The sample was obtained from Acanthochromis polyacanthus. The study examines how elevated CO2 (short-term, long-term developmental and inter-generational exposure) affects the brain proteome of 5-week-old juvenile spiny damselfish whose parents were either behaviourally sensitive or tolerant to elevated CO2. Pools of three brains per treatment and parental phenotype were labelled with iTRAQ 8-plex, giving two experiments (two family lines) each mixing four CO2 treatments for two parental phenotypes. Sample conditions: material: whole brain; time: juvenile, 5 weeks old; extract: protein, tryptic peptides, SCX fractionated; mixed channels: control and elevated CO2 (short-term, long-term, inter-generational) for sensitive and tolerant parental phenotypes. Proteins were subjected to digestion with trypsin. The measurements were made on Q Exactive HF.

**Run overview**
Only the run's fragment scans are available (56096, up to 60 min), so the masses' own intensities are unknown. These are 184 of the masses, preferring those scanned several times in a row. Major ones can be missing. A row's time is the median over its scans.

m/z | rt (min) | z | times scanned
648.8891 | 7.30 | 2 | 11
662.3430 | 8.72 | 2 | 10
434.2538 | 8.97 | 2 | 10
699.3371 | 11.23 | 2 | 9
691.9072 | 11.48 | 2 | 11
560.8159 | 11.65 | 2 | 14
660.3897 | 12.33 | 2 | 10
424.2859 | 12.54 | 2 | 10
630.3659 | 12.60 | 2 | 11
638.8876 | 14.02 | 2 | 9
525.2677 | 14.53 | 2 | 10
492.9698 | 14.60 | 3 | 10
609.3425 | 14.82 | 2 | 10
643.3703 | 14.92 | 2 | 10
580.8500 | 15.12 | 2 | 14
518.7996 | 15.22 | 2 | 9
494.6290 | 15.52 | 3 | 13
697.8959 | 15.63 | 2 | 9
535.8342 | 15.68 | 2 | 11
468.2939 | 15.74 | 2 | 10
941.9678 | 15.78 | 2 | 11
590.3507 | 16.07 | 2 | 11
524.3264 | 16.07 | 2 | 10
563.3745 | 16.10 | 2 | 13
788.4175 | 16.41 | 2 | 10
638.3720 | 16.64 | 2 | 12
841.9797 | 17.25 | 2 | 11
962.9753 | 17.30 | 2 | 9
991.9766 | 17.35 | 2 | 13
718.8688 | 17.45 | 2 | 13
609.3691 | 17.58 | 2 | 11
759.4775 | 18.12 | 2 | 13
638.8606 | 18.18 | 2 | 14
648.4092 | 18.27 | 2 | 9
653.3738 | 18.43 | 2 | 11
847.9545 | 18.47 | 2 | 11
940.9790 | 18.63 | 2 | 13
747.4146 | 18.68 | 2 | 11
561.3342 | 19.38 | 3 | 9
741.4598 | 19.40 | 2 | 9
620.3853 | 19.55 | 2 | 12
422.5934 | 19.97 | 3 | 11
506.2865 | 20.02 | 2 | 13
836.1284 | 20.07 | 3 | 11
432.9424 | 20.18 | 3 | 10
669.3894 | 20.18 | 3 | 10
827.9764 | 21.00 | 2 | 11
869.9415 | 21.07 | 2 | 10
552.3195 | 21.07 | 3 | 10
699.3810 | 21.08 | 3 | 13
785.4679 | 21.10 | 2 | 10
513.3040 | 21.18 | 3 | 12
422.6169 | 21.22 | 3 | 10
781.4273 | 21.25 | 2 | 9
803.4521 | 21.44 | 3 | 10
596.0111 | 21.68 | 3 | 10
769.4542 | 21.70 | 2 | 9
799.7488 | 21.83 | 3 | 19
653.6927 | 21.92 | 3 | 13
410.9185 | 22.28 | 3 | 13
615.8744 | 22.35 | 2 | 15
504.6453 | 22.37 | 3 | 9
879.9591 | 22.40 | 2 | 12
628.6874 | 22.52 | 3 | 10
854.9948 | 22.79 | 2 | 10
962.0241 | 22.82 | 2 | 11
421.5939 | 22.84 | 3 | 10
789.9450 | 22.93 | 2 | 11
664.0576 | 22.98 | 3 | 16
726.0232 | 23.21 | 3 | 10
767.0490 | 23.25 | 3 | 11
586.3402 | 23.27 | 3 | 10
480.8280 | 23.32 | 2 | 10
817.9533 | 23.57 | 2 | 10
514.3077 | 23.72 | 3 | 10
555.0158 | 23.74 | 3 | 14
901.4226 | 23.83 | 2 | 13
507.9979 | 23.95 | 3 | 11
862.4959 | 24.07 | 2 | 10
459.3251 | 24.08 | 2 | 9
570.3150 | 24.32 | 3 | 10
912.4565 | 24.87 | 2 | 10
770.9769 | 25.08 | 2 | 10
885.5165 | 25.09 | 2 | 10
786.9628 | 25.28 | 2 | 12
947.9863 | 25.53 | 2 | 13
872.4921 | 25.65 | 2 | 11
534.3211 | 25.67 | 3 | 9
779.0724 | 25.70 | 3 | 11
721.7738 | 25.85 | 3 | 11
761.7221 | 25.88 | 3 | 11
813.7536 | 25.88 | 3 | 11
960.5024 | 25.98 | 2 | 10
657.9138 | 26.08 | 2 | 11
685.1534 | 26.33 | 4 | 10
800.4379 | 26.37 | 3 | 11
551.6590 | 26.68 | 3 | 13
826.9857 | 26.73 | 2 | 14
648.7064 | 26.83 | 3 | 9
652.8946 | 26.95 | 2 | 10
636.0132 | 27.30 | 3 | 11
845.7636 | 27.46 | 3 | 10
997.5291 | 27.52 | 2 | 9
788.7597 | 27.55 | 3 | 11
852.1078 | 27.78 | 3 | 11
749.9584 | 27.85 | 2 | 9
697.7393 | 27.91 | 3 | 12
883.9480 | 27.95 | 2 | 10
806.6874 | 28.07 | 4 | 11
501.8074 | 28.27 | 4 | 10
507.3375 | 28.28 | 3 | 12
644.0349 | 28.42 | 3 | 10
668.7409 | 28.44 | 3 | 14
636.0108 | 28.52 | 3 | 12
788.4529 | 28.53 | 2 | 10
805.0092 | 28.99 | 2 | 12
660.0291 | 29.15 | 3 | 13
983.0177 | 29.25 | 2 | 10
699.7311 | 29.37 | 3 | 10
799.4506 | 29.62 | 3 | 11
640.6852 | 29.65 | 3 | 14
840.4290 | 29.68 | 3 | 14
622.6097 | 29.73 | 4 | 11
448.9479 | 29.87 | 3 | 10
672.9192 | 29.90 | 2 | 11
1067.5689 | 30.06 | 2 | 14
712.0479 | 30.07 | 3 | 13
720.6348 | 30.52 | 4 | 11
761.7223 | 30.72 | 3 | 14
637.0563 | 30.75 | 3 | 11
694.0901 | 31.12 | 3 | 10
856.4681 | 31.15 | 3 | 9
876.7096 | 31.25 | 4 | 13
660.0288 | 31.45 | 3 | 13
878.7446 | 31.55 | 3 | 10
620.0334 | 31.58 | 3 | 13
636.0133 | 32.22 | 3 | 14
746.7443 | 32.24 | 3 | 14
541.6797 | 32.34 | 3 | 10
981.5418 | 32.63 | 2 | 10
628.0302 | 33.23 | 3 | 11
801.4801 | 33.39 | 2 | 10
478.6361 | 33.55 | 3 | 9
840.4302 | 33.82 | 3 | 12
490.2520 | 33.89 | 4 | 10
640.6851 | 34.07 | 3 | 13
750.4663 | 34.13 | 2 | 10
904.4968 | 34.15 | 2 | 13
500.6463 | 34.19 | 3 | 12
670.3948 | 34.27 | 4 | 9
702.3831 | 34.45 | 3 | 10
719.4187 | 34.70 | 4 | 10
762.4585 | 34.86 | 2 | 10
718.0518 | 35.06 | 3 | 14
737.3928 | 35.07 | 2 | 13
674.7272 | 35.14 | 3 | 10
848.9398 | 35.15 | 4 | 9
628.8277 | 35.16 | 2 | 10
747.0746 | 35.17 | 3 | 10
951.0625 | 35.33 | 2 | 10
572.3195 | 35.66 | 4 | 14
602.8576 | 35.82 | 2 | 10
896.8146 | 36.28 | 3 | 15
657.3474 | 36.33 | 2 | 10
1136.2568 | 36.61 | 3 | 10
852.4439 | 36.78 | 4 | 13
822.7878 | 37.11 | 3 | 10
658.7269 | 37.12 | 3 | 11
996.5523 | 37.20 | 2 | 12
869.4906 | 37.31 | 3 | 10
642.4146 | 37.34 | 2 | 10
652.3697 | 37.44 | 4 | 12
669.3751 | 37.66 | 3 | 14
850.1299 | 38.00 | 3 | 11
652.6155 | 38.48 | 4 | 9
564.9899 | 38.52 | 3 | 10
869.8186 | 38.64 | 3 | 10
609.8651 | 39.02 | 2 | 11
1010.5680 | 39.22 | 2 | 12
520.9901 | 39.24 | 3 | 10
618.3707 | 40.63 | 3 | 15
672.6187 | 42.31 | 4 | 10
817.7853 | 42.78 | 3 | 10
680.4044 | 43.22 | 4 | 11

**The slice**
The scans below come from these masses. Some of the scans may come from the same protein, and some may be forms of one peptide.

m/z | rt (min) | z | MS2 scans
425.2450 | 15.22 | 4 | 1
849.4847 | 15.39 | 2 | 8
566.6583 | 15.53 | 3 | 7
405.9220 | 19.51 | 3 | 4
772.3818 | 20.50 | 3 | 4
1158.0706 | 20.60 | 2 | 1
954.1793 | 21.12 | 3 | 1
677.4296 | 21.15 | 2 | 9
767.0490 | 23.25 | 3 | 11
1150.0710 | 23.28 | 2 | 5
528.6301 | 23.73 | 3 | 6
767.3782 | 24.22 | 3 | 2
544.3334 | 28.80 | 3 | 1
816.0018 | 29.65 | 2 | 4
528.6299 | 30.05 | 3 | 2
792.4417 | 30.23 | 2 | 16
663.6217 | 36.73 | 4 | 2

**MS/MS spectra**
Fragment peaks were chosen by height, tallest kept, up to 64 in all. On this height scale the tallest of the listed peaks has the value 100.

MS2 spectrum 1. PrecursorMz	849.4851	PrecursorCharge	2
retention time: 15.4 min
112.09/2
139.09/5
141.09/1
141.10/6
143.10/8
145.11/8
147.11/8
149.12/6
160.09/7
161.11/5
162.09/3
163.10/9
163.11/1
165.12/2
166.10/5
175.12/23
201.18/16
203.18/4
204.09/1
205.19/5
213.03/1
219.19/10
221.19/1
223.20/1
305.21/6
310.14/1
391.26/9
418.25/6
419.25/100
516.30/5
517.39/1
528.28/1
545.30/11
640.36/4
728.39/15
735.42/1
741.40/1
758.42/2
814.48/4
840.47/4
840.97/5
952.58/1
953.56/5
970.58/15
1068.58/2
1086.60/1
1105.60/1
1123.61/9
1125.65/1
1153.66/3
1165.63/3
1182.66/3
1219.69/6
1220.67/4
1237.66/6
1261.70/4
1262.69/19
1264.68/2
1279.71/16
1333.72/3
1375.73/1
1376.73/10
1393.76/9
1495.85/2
Suggested sequence: (+304.21)-NPPDIVGRPSSVR, 99%
Peak labels: 112.09 -> immonium R-NH3; 175.12 -> y1; 310.14 -> PPD internal; 391.26 -> a1; 419.25 -> b1; 516.30 -> b2; 528.28 -> y5-NH3; 545.30 -> y5; 640.36 -> y12 2+; 728.39 -> b4; 741.40 -> y7-NH3; 840.97 -> precursor-NH3 2+; 953.56 -> y9-NH3; 970.58 -> y9; 1068.58 -> y10-NH3; 1153.66 -> b8; 1165.63 -> y11-NH3; 1182.66 -> y11; 1261.70 -> y12-H2O; 1262.69 -> y12-NH3; 1279.71 -> y12

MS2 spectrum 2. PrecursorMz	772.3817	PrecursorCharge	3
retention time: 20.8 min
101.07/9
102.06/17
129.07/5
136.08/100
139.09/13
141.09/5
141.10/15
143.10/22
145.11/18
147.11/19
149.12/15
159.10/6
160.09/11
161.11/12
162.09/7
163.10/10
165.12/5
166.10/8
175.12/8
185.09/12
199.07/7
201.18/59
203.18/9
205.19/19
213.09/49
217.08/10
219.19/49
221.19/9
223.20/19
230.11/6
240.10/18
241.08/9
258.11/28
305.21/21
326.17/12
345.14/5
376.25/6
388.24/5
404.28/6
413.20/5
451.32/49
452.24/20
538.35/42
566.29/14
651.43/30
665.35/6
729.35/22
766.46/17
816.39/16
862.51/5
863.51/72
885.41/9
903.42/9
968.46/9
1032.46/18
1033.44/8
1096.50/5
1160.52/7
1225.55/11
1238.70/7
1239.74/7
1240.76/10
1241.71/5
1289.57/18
Suggested sequence: (+304.21)-M(+15.99)NYSSEQEYPDLSK(+304.21), 99%
Peak labels: 101.07 -> immonium Q; 102.06 -> immonium E; 136.08 -> immonium Y; 185.09 -> PD-CO internal; 199.07 -> SE-H2O internal; 213.09 -> PD internal; 217.08 -> SE internal; 230.11 -> EQ-CO internal; 240.10 -> EQ-H2O internal; 258.11 -> EQ internal; 305.21 -> intact tag; 326.17 -> PDL internal; 345.14 -> SEQ internal; 413.20 -> PDLS internal; 451.32 -> y1; 452.24 -> b1; 538.35 -> y2; 566.29 -> b2; 651.43 -> y3; 729.35 -> b3; 766.46 -> y4; 816.39 -> b4; 863.51 -> y5; 885.41 -> b5-H2O; 903.42 -> b5; 968.46 -> b6-CH4SO; 1032.46 -> b6; 1160.52 -> b7; 1225.55 -> b8-CH4SO; 1289.57 -> b8

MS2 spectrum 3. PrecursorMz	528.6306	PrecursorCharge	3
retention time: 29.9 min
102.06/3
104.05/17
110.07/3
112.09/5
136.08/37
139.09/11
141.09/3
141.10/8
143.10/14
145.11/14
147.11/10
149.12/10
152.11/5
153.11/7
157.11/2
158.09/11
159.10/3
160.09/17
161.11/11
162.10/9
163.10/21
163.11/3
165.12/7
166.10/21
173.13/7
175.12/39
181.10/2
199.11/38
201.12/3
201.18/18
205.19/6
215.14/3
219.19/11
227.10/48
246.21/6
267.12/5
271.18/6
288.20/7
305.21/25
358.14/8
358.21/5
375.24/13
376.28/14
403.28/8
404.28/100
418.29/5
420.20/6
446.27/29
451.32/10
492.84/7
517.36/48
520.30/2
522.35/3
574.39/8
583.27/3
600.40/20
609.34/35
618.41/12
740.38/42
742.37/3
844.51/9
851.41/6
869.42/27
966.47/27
Suggested sequence: (+304.21)-VLTPEMYASLR, 99%
Peak labels: 102.06 -> immonium E; 104.05 -> immonium M; 112.09 -> immonium R-NH3; 136.08 -> immonium Y; 157.11 -> y1-H2O; 158.09 -> y1-NH3; 173.13 -> SL-CO internal; 175.12 -> y1; 181.10 -> TP-H2O internal; 199.11 -> TP internal; 201.12 -> SL internal; 215.14 -> LT internal; 227.10 -> PE internal; 271.18 -> y2-NH3; 288.20 -> y2; 305.21 -> intact tag; 358.14 -> PEM internal; 358.21 -> y3-NH3; 375.24 -> y3; 376.28 -> a1; 404.28 -> b1; 446.27 -> y4; 517.36 -> b2; 600.40 -> b3-H2O; 609.34 -> y5; 618.41 -> b3; 740.38 -> y6; 844.51 -> b5; 851.41 -> y7-H2O; 869.42 -> y7; 966.47 -> y8

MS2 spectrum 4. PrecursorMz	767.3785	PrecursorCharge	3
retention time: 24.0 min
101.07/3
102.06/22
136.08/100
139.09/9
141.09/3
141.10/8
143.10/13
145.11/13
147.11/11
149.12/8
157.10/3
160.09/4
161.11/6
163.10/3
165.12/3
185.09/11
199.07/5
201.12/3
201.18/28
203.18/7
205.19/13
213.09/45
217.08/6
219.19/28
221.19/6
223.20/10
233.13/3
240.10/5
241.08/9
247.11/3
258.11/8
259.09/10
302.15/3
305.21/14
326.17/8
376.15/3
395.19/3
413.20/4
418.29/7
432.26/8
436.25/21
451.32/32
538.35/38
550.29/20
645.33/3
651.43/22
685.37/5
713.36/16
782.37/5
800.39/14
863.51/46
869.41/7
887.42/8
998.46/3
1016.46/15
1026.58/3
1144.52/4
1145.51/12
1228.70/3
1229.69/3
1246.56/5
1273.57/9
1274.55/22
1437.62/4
Against scan 2, the neutral mass is about 15.01 Da lighter. The peaks in common include that scan's y1, y2, y3 and y5. Shifted by that mass: that scan's b7 to 1145.51, b8 to 1274.55.
Suggested sequence: (+304.21)-MNYSSEQ(+0.98)EYPDLSK(+304.21), 95%
Peak labels: 102.06 -> immonium E; 136.08 -> immonium Y; 185.09 -> PD-CO internal; 199.07 -> SE-H2O internal; 201.12 -> LS internal; 213.09 -> PD internal; 217.08 -> SE internal; 241.08 -> EQ(+0.98)-H2O internal; 259.09 -> EQ(+0.98) internal; 305.21 -> intact tag; 326.17 -> PDL internal; 376.15 -> YPD internal; 413.20 -> PDLS internal; 432.26 -> y5 2+; 436.25 -> b1; 451.32 -> y1; 538.35 -> y2; 550.29 -> b2; 651.43 -> y3; 685.37 -> a3; 713.36 -> b3; 782.37 -> b4-H2O; 800.39 -> b4; 863.51 -> y5; 869.41 -> b5-H2O; 887.42 -> b5; 998.46 -> b6-H2O; 1016.46 -> b6; 1026.58 -> y6; 1145.51 -> b7; 1246.56 -> a8; 1274.55 -> b8; 1437.62 -> b9

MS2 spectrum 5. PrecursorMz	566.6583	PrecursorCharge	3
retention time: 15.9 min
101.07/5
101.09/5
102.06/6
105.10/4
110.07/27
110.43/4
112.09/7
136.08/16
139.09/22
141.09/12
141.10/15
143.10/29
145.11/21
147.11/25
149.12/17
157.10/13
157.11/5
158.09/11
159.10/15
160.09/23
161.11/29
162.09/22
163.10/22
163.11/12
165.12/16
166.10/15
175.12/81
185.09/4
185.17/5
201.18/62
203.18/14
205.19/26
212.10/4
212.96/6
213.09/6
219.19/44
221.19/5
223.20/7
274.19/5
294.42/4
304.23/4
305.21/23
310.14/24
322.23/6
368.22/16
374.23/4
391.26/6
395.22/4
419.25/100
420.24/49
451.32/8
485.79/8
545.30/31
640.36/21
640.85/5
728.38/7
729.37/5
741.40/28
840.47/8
Same neutral mass as scan 1, at another charge. Recurring here: that scan's b1, b4, y1, y5 and y12 2+.
Suggested sequence: (+304.21)-NPPDIVGRPSSVR, 90%
Peak labels: 112.09 -> immonium R-NH3; 157.11 -> y1-H2O; 158.09 -> y1-NH3; 175.12 -> y1; 274.19 -> y2; 305.21 -> intact tag; 310.14 -> PPD internal; 391.26 -> a1; 419.25 -> b1; 420.24 -> y8-H2O 2+; 485.79 -> y9 2+; 545.30 -> y5; 640.36 -> y12 2+; 728.38 -> b4; 741.40 -> y7-NH3; 840.47 -> y8-NH3

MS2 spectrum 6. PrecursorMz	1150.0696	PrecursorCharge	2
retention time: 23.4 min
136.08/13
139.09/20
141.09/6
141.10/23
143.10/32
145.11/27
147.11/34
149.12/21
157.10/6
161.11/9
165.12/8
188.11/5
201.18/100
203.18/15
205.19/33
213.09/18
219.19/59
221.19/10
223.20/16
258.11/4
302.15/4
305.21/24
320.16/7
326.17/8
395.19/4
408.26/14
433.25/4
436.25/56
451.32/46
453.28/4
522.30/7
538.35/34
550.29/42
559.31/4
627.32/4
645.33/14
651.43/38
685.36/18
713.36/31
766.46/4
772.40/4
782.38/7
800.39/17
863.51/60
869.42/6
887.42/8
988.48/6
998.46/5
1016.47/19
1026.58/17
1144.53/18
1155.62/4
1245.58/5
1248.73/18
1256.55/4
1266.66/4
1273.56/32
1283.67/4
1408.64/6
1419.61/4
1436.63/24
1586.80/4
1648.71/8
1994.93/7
Compared with scan 4, the neutral mass is about 0.99 Da lighter. Recurring here: that scan's b4, b5, b6, y1, y2, y3, y5 and y6. Shifted by that mass: scan 4's b7 to 1144.53, b8 to 1273.56, b9 to 1436.63.
Suggested sequence: (+304.21)-MNYSSEQEYPDLSK(+304.21), 99%
Peak labels: 136.08 -> immonium Y; 213.09 -> PD internal; 258.11 -> EQ internal; 305.21 -> intact tag; 326.17 -> PDL internal; 408.26 -> a1; 436.25 -> b1; 451.32 -> y1; 522.30 -> a2; 538.35 -> y2; 550.29 -> b2; 651.43 -> y3; 685.36 -> a3; 713.36 -> b3; 766.46 -> y4; 772.40 -> a4; 782.38 -> b4-H2O; 800.39 -> b4; 863.51 -> y5; 869.42 -> b5-H2O; 887.42 -> b5; 988.48 -> a6; 998.46 -> b6-H2O; 1016.47 -> b6; 1026.58 -> y6; 1144.53 -> b7; 1155.62 -> y7; 1245.58 -> a8; 1256.55 -> b8-NH3; 1266.66 -> y8-NH3; 1273.56 -> b8; 1283.67 -> y8; 1419.61 -> b9-NH3; 1436.63 -> b9; 1586.80 -> y11; 1648.71 -> b11

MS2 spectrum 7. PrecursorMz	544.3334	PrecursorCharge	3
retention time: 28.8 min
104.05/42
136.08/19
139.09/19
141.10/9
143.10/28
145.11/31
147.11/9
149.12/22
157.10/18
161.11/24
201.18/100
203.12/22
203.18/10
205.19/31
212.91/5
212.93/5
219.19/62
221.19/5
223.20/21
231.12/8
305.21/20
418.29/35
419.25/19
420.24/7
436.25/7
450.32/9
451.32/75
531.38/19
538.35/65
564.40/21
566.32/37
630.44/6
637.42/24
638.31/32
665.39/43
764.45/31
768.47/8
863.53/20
Suggested sequence: (+304.21)-NFVVVMVSK(+304.21), 99%
Peak labels: 104.05 -> immonium M; 305.21 -> intact tag; 419.25 -> b1; 451.32 -> y1; 538.35 -> y2; 566.32 -> b2; 637.42 -> y3; 665.39 -> b3; 764.45 -> b4; 863.53 -> b5

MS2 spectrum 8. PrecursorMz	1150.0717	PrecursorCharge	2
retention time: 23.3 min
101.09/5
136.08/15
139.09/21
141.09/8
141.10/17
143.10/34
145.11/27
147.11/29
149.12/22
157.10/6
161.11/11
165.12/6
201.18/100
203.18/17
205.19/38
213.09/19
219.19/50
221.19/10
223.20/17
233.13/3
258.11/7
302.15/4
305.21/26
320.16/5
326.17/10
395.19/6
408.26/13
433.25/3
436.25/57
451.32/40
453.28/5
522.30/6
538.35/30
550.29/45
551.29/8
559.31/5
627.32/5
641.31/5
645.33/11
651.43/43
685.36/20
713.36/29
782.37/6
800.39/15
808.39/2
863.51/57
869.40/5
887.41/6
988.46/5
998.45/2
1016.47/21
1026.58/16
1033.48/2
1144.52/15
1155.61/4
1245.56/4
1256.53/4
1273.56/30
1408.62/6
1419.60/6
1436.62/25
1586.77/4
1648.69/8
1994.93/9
The same precursor as scan 6 and at about the same time. Recurring here: scan 6's b11, y1, y2, y3, y5, y6, y7 and y11.
Suggested sequence: (+304.21)-MNYSSEQEYPDLSK(+304.21), 99%
Peak labels: 136.08 -> immonium Y; 213.09 -> PD internal; 258.11 -> EQ internal; 305.21 -> intact tag; 326.17 -> PDL internal; 408.26 -> a1; 436.25 -> b1; 451.32 -> y1; 522.30 -> a2; 538.35 -> y2; 550.29 -> b2; 651.43 -> y3; 685.36 -> a3; 713.36 -> b3; 782.37 -> b4-H2O; 800.39 -> b4; 863.51 -> y5; 869.40 -> b5-H2O; 887.41 -> b5; 988.46 -> a6; 998.45 -> b6-H2O; 1016.47 -> b6; 1026.58 -> y6; 1144.52 -> b7; 1155.61 -> y7; 1245.56 -> a8; 1256.53 -> b8-NH3; 1273.56 -> b8; 1419.60 -> b9-NH3; 1436.62 -> b9; 1586.77 -> y11; 1648.69 -> b11

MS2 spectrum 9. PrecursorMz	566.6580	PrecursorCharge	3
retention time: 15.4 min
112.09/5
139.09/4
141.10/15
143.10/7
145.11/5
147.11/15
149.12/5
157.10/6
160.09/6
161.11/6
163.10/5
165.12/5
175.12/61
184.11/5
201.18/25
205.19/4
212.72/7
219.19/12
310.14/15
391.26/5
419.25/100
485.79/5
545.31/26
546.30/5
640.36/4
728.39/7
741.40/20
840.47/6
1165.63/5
The same precursor as scan 5 and at about the same time. Recurring here: that scan's b1, b4, y1, y5, y9 2+ and y12 2+.
Suggested sequence: (+304.21)-NPPDIVGRPSSVR, 90%
Peak labels: 112.09 -> immonium R-NH3; 157.10 -> VG internal; 175.12 -> y1; 310.14 -> PPD internal; 391.26 -> a1; 419.25 -> b1; 485.79 -> y9 2+; 545.31 -> y5; 640.36 -> y12 2+; 728.39 -> b4; 741.40 -> y7-NH3; 840.47 -> y8-NH3; 1165.63 -> y11-NH3

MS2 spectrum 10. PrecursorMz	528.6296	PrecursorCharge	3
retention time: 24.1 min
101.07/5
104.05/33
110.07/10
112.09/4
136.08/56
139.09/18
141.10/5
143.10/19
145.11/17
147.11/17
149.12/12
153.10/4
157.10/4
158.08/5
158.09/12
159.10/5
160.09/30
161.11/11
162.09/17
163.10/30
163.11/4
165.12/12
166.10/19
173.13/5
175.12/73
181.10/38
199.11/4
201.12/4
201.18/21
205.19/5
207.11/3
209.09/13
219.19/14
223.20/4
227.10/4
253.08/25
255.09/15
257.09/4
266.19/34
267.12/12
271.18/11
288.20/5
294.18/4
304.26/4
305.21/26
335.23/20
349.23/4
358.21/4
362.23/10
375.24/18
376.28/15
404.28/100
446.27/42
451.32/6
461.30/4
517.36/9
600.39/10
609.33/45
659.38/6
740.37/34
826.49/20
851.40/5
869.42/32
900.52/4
The same precursor as scan 3, but 6 min earlier. Shared peaks include that scan's b2, y1, y2, y3, y4, y5, y6 and y7.
Suggested sequence: (+304.21)-VLTPEMYASLR, 99%
Peak labels: 104.05 -> immonium M; 112.09 -> immonium R-NH3; 136.08 -> immonium Y; 158.09 -> y1-NH3; 173.13 -> SL-CO internal; 175.12 -> y1; 181.10 -> TP-H2O internal; 199.11 -> TP internal; 201.12 -> SL internal; 209.09 -> PE-H2O internal; 227.10 -> PE internal; 271.18 -> y2-NH3; 288.20 -> y2; 305.21 -> intact tag; 358.21 -> y3-NH3; 375.24 -> y3; 376.28 -> a1; 404.28 -> b1; 446.27 -> y4; 517.36 -> b2; 600.39 -> b3-H2O; 609.33 -> y5; 740.37 -> y6; 826.49 -> b5-H2O; 851.40 -> y7-H2O; 869.42 -> y7

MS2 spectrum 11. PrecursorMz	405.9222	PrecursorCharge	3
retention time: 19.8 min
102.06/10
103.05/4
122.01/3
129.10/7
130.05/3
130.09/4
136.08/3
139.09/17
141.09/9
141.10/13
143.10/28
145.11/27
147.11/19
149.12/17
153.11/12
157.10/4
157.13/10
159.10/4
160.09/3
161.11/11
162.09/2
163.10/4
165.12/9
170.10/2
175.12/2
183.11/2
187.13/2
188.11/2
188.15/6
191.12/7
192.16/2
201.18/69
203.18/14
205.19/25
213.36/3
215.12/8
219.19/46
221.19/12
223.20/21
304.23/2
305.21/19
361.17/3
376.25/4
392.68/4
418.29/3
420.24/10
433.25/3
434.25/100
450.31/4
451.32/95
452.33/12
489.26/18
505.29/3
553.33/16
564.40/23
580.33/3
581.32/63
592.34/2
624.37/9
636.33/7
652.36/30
Suggested sequence: not identified

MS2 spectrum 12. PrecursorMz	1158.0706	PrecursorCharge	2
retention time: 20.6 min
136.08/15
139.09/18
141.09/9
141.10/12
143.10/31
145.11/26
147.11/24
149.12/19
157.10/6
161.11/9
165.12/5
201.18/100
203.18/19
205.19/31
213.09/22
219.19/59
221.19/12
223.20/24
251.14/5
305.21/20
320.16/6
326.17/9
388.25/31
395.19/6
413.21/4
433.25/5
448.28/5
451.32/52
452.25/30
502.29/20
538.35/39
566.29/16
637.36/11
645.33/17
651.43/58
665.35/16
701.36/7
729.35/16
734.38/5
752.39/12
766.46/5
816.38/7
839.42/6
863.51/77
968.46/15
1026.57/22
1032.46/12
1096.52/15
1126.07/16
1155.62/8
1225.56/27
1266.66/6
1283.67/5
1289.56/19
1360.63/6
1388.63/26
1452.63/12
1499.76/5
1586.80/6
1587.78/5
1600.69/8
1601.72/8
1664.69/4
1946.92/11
The same neutral mass as scan 2, in a different charge state and at about the same time. The peaks in common include that scan's b4, b6, b8, y1, y2, y3, y4 and y5.
Suggested sequence: (+304.21)-M(+15.99)NYSSEQEYPDLSK(+304.21), 99%
Peak labels: 136.08 -> immonium Y; 305.21 -> intact tag; 326.17 -> PDL internal; 451.32 -> y1; 452.25 -> b1; 502.29 -> b2-CH4SO; 538.35 -> y2; 566.29 -> b2; 651.43 -> y3; 665.35 -> b3-CH4SO; 701.36 -> a3; 729.35 -> b3; 752.39 -> b4-CH4SO; 766.46 -> y4; 816.38 -> b4; 839.42 -> b5-CH4SO; 863.51 -> y5; 968.46 -> b6-CH4SO; 1026.57 -> y6; 1032.46 -> b6; 1096.52 -> b7-CH4SO; 1126.07 -> precursor-CH4SO 2+; 1155.62 -> y7; 1225.56 -> b8-CH4SO; 1266.66 -> y8-NH3; 1283.67 -> y8; 1289.56 -> b8; 1388.63 -> b9-CH4SO; 1452.63 -> b9; 1499.76 -> y10; 1586.80 -> y11; 1600.69 -> b11-CH4SO; 1664.69 -> b11

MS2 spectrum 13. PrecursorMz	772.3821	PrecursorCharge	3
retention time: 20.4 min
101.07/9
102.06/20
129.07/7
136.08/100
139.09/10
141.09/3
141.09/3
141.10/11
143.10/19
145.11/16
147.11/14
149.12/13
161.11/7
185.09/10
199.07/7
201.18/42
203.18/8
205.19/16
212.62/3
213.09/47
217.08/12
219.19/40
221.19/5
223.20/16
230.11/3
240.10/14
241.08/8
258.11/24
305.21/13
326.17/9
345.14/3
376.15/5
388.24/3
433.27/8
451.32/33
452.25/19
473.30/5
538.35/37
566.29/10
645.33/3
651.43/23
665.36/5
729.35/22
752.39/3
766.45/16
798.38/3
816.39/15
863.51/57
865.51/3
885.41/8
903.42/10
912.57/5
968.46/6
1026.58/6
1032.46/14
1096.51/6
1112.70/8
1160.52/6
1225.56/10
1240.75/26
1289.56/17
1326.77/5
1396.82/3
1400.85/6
The same precursor as scan 2 and at about the same time. The peaks in common include scan 2's b6, b7, b8, y1, y2, y3, y4 and y5.
Suggested sequence: (+304.21)-M(+15.99)NYSSEQEYPDLSK(+304.21), 99%
Peak labels: 101.07 -> immonium Q; 102.06 -> immonium E; 136.08 -> immonium Y; 185.09 -> PD-CO internal; 199.07 -> SE-H2O internal; 213.09 -> PD internal; 217.08 -> SE internal; 230.11 -> EQ-CO internal; 240.10 -> EQ-H2O internal; 258.11 -> EQ internal; 305.21 -> intact tag; 326.17 -> PDL internal; 345.14 -> SEQ internal; 376.15 -> YPD internal; 451.32 -> y1; 452.25 -> b1; 538.35 -> y2; 566.29 -> b2; 651.43 -> y3; 665.36 -> b3-CH4SO; 729.35 -> b3; 752.39 -> b4-CH4SO; 766.45 -> y4; 798.38 -> b4-H2O; 816.39 -> b4; 863.51 -> y5; 885.41 -> b5-H2O; 903.42 -> b5; 968.46 -> b6-CH4SO; 1026.58 -> y6; 1032.46 -> b6; 1160.52 -> b7; 1225.56 -> b8-CH4SO; 1289.56 -> b8

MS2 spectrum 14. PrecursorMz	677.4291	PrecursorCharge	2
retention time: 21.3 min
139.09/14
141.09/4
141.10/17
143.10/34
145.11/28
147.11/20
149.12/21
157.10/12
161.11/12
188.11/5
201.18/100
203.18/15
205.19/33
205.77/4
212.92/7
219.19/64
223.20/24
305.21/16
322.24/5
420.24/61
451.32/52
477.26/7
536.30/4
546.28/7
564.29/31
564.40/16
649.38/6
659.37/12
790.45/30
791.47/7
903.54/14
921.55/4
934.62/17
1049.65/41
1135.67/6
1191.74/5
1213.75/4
Suggested sequence: (+304.21)-DGSILLK(+304.21), 95%
Peak labels: 305.21 -> intact tag; 420.24 -> b1; 451.32 -> y1; 477.26 -> b2; 536.30 -> a3; 546.28 -> b3-H2O; 564.29 -> b3; 564.40 -> y2; 659.37 -> b4-H2O; 790.45 -> b5; 903.54 -> b6; 934.62 -> y6

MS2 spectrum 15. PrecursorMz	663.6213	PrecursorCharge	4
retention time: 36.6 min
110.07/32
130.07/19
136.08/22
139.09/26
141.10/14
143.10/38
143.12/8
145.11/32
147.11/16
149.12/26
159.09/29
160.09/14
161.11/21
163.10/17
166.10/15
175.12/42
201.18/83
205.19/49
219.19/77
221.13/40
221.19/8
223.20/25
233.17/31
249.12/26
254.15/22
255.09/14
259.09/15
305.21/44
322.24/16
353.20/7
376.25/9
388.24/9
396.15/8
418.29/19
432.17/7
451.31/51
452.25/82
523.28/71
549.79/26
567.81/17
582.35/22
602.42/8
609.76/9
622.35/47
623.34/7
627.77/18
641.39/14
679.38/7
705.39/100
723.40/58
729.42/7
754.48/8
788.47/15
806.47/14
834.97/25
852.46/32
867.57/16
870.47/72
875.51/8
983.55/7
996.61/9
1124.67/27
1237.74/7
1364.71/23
Suggested sequence: unassigned

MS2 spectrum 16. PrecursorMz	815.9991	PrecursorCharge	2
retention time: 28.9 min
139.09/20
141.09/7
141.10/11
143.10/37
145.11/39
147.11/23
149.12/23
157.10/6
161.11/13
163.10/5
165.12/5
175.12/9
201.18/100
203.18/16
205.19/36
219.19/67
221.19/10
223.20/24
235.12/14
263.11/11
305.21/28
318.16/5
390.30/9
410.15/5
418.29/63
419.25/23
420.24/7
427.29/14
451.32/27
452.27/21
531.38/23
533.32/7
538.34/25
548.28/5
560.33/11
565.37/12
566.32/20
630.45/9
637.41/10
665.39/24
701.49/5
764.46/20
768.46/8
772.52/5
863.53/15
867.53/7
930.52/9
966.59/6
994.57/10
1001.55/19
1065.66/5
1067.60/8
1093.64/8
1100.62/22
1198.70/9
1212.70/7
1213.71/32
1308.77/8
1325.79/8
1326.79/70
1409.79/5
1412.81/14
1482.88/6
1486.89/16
Same neutral mass as scan 7, at another charge and at about the same time. Shared peaks include that scan's b1, b2, b3, b4, b5, y1, y2 and y3.
Suggested sequence: (+304.21)-NFVVVMVSK(+304.21), 90%
Peak labels: 305.21 -> intact tag; 419.25 -> b1; 451.32 -> y1; 538.34 -> y2; 566.32 -> b2; 637.41 -> y3; 665.39 -> b3; 764.46 -> b4; 768.46 -> y4; 863.53 -> b5; 867.53 -> y5; 966.59 -> y6; 994.57 -> b6; 1065.66 -> y7; 1093.64 -> b7

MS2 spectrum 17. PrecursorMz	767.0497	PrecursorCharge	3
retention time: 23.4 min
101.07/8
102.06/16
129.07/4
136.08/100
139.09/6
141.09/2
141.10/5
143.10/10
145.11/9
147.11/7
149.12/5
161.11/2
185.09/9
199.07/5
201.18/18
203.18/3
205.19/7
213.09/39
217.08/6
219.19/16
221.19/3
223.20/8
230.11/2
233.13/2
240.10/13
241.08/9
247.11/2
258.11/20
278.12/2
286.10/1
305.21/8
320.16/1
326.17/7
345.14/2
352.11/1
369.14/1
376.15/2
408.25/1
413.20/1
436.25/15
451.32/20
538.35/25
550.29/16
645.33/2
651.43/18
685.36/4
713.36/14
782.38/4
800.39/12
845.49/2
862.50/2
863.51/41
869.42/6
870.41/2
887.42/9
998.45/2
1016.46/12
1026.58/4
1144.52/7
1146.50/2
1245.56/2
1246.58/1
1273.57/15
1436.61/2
The same neutral mass as scan 8, at another charge and at about the same time. Shared peaks include that scan's b7, b8, b9, y1, y2, y3, y5 and y6.
Suggested sequence: (+304.21)-MNYSSEQEYPDLSK(+304.21), 99%
Peak labels: 101.07 -> immonium Q; 102.06 -> immonium E; 136.08 -> immonium Y; 185.09 -> PD-CO internal; 199.07 -> SE-H2O internal; 213.09 -> PD internal; 217.08 -> SE internal; 230.11 -> EQ-CO internal; 240.10 -> EQ-H2O internal; 258.11 -> EQ internal; 305.21 -> intact tag; 326.17 -> PDL internal; 345.14 -> SEQ internal; 376.15 -> YPD internal; 408.25 -> a1; 413.20 -> PDLS internal; 436.25 -> b1; 451.32 -> y1; 538.35 -> y2; 550.29 -> b2; 651.43 -> y3; 685.36 -> a3; 713.36 -> b3; 782.38 -> b4-H2O; 800.39 -> b4; 863.51 -> y5; 869.42 -> b5-H2O; 887.42 -> b5; 998.45 -> b6-H2O; 1016.46 -> b6; 1026.58 -> y6; 1144.52 -> b7; 1245.56 -> a8; 1273.57 -> b8; 1436.61 -> b9

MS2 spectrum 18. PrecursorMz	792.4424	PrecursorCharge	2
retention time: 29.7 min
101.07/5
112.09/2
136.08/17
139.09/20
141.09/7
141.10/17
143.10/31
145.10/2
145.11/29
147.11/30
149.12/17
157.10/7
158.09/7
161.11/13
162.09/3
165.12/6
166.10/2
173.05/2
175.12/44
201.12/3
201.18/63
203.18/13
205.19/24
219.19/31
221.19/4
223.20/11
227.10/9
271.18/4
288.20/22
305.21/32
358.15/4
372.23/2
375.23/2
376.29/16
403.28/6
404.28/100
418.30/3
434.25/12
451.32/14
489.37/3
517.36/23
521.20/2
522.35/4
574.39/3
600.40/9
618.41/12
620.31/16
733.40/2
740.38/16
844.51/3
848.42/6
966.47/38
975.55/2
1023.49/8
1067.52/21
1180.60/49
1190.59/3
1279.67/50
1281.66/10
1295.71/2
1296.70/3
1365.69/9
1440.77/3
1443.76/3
Same neutral mass as scan 3, in a different charge state and at about the same time. The peaks in common include scan 3's b2, b3, b5, y1, y2, y3, y6 and y8.
Suggested sequence: (+304.21)-VLTPEMYASLR, 99%
Peak labels: 112.09 -> immonium R-NH3; 136.08 -> immonium Y; 158.09 -> y1-NH3; 175.12 -> y1; 201.12 -> SL internal; 227.10 -> PE internal; 271.18 -> y2-NH3; 288.20 -> y2; 305.21 -> intact tag; 358.15 -> PEM internal; 375.23 -> y3; 376.29 -> a1; 404.28 -> b1; 489.37 -> a2; 517.36 -> b2; 521.20 -> PEMY internal; 600.40 -> b3-H2O; 618.41 -> b3; 740.38 -> y6; 844.51 -> b5; 966.47 -> y8; 975.55 -> b6; 1067.52 -> y9; 1180.60 -> y10; 1296.70 -> b9

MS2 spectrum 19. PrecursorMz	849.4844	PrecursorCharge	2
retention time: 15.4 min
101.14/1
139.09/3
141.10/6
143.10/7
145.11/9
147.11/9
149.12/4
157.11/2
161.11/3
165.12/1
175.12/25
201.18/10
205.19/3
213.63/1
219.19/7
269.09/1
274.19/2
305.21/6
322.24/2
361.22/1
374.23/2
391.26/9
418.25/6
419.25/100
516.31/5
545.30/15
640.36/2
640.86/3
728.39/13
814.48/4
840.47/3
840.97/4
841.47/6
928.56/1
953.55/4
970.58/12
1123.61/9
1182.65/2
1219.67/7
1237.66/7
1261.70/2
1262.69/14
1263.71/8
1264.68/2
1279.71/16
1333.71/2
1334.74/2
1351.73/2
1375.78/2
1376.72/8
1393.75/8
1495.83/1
The same neutral mass as scan 5, in a different charge state. The peaks in common include that scan's b1, b4, y1, y2, y5 and y12 2+.
Suggested sequence: (+304.21)-NPPDIVGRPSSVR, 99%
Peak labels: 157.11 -> y1-H2O; 175.12 -> y1; 274.19 -> y2; 305.21 -> intact tag; 361.22 -> y3; 391.26 -> a1; 419.25 -> b1; 516.31 -> b2; 545.30 -> y5; 640.36 -> y12 2+; 640.86 -> y12 2+ iso1; 728.39 -> b4; 840.47 -> precursor-H2O 2+; 840.97 -> precursor-NH3 2+; 841.47 -> b5; 953.55 -> y9-NH3; 970.58 -> y9; 1182.65 -> y11; 1261.70 -> y12-H2O; 1262.69 -> y12-NH3; 1279.71 -> y12

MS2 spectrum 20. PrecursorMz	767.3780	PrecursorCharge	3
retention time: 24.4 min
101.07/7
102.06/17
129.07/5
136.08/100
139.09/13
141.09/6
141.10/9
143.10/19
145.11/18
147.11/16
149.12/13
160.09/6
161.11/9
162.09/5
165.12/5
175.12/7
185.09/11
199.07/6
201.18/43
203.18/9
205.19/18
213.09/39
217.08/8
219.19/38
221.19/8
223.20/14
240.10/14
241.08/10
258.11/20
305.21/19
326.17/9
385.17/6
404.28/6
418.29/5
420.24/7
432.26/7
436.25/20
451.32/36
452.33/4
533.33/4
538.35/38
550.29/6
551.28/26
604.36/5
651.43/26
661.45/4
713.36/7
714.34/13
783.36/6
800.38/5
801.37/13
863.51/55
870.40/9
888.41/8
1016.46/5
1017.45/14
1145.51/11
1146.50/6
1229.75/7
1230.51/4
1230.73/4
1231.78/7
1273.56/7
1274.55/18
Same precursor as scan 4 and at about the same time. A modification may sit on another residue here, which would move the fragments between the two sites. The peaks in common include that scan's b1, b7, b8, y1, y2, y3, y5 and y5 2+.
Suggested sequence: (+304.21)-MN(+0.98)YSSEQEYPDLSK(+304.21), 98%
Peak labels: 101.07 -> immonium Q; 102.06 -> immonium E; 136.08 -> immonium Y; 185.09 -> PD-CO internal; 199.07 -> SE-H2O internal; 213.09 -> PD internal; 217.08 -> SE internal; 240.10 -> EQ-H2O internal; 258.11 -> EQ internal; 305.21 -> intact tag; 326.17 -> PDL internal; 432.26 -> y5 2+; 436.25 -> b1; 451.32 -> y1; 538.35 -> y2; 551.28 -> b2; 651.43 -> y3; 714.34 -> b3; 783.36 -> b4-H2O; 801.37 -> b4; 863.51 -> y5; 870.40 -> b5-H2O; 888.41 -> b5; 1017.45 -> b6; 1145.51 -> b7; 1274.55 -> b8

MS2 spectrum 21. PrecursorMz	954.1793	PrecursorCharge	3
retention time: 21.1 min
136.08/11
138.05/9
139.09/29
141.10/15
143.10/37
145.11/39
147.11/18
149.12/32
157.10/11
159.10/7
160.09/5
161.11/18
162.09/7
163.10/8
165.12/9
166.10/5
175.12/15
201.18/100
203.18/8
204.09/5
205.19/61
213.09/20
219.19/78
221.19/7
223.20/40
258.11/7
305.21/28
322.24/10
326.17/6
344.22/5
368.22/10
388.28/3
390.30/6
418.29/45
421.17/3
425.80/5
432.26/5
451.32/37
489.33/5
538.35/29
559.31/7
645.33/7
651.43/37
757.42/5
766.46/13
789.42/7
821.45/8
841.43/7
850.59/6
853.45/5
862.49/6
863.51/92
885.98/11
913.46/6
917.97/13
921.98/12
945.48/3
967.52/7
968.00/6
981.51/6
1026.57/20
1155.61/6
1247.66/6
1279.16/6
Relative to scan 12, the neutral mass is about 545.39 Da heavier. The peaks in common include scan 12's y1, y2, y3, y4, y5, y6 and y7.
Suggested sequence: (+304.21)-LK(+304.21)M(+15.99)NYSSEQEYPDLSK(+304.21), 99%
Peak labels: 136.08 -> immonium Y; 305.21 -> intact tag; 326.17 -> PDL internal; 390.30 -> a1; 418.29 -> b1; 421.17 -> QEY internal; 425.80 -> b2 2+; 432.26 -> y5 2+; 451.32 -> y1; 538.35 -> y2; 651.43 -> y3; 766.46 -> y4; 789.42 -> b8 2+; 850.59 -> b2; 853.45 -> b9 2+; 863.51 -> y5; 917.97 -> b10 2+; 1026.57 -> y6; 1155.61 -> y7

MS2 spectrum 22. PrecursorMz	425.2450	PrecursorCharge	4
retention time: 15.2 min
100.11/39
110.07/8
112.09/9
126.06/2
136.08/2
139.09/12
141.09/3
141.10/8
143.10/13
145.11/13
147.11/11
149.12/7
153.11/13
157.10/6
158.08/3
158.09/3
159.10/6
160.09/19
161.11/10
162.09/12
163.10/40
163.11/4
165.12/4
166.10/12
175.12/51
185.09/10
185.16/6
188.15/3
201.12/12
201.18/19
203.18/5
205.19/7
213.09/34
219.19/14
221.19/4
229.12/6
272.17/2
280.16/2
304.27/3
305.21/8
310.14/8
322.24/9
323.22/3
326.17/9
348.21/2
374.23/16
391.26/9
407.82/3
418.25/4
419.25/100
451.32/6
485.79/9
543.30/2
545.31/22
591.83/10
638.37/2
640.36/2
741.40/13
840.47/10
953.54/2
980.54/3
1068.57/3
The same neutral mass as scan 9, in a different charge state and at about the same time. Shared peaks include that scan's b1, y1, y5, y9 2+ and y12 2+.
Suggested sequence: (+304.21)-NPPDIVGRPSSVR, 99%
Peak labels: 112.09 -> immonium R-NH3; 158.09 -> y1-NH3; 175.12 -> y1; 310.14 -> PPD internal; 326.17 -> PDI internal; 391.26 -> a1; 419.25 -> b1; 485.79 -> y9 2+; 543.30 -> y10 2+; 545.31 -> y5; 591.83 -> y11 2+; 638.37 -> PDIVGR internal; 640.36 -> y12 2+; 741.40 -> y7-NH3; 840.47 -> y8-NH3; 980.54 -> b7-NH3; 1068.57 -> y10-NH3

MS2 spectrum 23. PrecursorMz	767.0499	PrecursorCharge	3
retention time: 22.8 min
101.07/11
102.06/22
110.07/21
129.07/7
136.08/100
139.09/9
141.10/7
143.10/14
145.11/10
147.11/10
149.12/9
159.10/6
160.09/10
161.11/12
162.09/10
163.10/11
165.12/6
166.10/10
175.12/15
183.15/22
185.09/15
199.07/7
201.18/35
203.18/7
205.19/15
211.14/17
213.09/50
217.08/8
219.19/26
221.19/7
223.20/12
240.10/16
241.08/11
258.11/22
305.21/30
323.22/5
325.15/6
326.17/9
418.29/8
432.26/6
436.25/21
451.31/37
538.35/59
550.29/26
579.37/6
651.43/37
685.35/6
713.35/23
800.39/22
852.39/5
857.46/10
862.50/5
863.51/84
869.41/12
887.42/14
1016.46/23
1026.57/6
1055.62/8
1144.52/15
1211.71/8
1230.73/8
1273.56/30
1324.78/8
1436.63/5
Same precursor as scan 17. Shared peaks include that scan's b7, b8, b9, y1, y2, y3, y5 and y6.
Suggested sequence: (+304.21)-MNYSSEQEYPDLSK(+304.21), 99%
Peak labels: 101.07 -> immonium Q; 102.06 -> immonium E; 136.08 -> immonium Y; 185.09 -> PD-CO internal; 199.07 -> SE-H2O internal; 213.09 -> PD internal; 217.08 -> SE internal; 240.10 -> EQ-H2O internal; 258.11 -> EQ internal; 305.21 -> intact tag; 326.17 -> PDL internal; 432.26 -> y5 2+; 436.25 -> b1; 451.31 -> y1; 538.35 -> y2; 550.29 -> b2; 651.43 -> y3; 685.35 -> a3; 713.35 -> b3; 800.39 -> b4; 863.51 -> y5; 869.41 -> b5-H2O; 887.42 -> b5; 1016.46 -> b6; 1026.57 -> y6; 1144.52 -> b7; 1273.56 -> b8; 1436.63 -> b9

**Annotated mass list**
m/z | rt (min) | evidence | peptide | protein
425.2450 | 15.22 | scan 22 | (+304.21)-NPPDIVGRPSSVR | Myelin protein zero (A0A3Q1GUQ3)
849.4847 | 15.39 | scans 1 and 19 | (+304.21)-NPPDIVGRPSSVR | Myelin protein zero (A0A3Q1GUQ3)
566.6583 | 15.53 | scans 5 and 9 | (+304.21)-NPPDIVGRPSSVR | Myelin protein zero (A0A3Q1GUQ3)
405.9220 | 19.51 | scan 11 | unknown | -
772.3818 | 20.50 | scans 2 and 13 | (+304.21)-M(+15.99)NYSSEQEYPDLSK(+304.21) | CKB
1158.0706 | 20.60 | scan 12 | (+304.21)-M(+15.99)NYSSEQEYPDLSK(+304.21) | CKB
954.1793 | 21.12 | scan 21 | (+304.21)-LK(+304.21)M(+15.99)NYSSEQEYPDLSK(+304.21) | CKB
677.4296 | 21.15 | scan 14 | (+304.21)-DGSILLK(+304.21) | Myelin protein zero (A0A3Q1GUQ3)
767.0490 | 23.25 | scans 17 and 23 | (+304.21)-MNYSSEQEYPDLSK(+304.21) | CKB
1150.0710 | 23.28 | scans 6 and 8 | (+304.21)-MNYSSEQEYPDLSK(+304.21) | CKB
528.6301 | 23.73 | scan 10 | (+304.21)-VLTPEMYASLR | CKB
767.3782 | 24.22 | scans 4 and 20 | (+304.21)-MN(+0.98)YSSEQEYPDLSK(+304.21) | CKB
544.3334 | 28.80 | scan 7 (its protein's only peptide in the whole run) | (+304.21)-NFVVVMVSK(+304.21) | UV excision repair protein RAD23 (A0A3Q1F2Q6) (rests on one peptide)
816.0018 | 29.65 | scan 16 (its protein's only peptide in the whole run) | (+304.21)-NFVVVMVSK(+304.21) | UV excision repair protein RAD23 (A0A3Q1F2Q6) (rests on one peptide)
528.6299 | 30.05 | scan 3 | (+304.21)-VLTPEMYASLR | CKB
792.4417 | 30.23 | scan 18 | (+304.21)-VLTPEMYASLR | CKB
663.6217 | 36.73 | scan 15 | unknown | -

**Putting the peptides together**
- Scans 1, 5, 9, 14, 19 and 22: 2 peptides of Myelin protein zero (A0A3Q1GUQ3). These scans cover residues 131-137 and 153-165 of its 242 residues.
- Scans 2, 3, 4, 6, 8, 10, 12, 13, 17, 18, 20, 21 and 23: 3 peptides of creatine kinase (CKB, A0A3Q1GAZ8). These scans cover residues 10-25 and 33-43 of its 381 residues.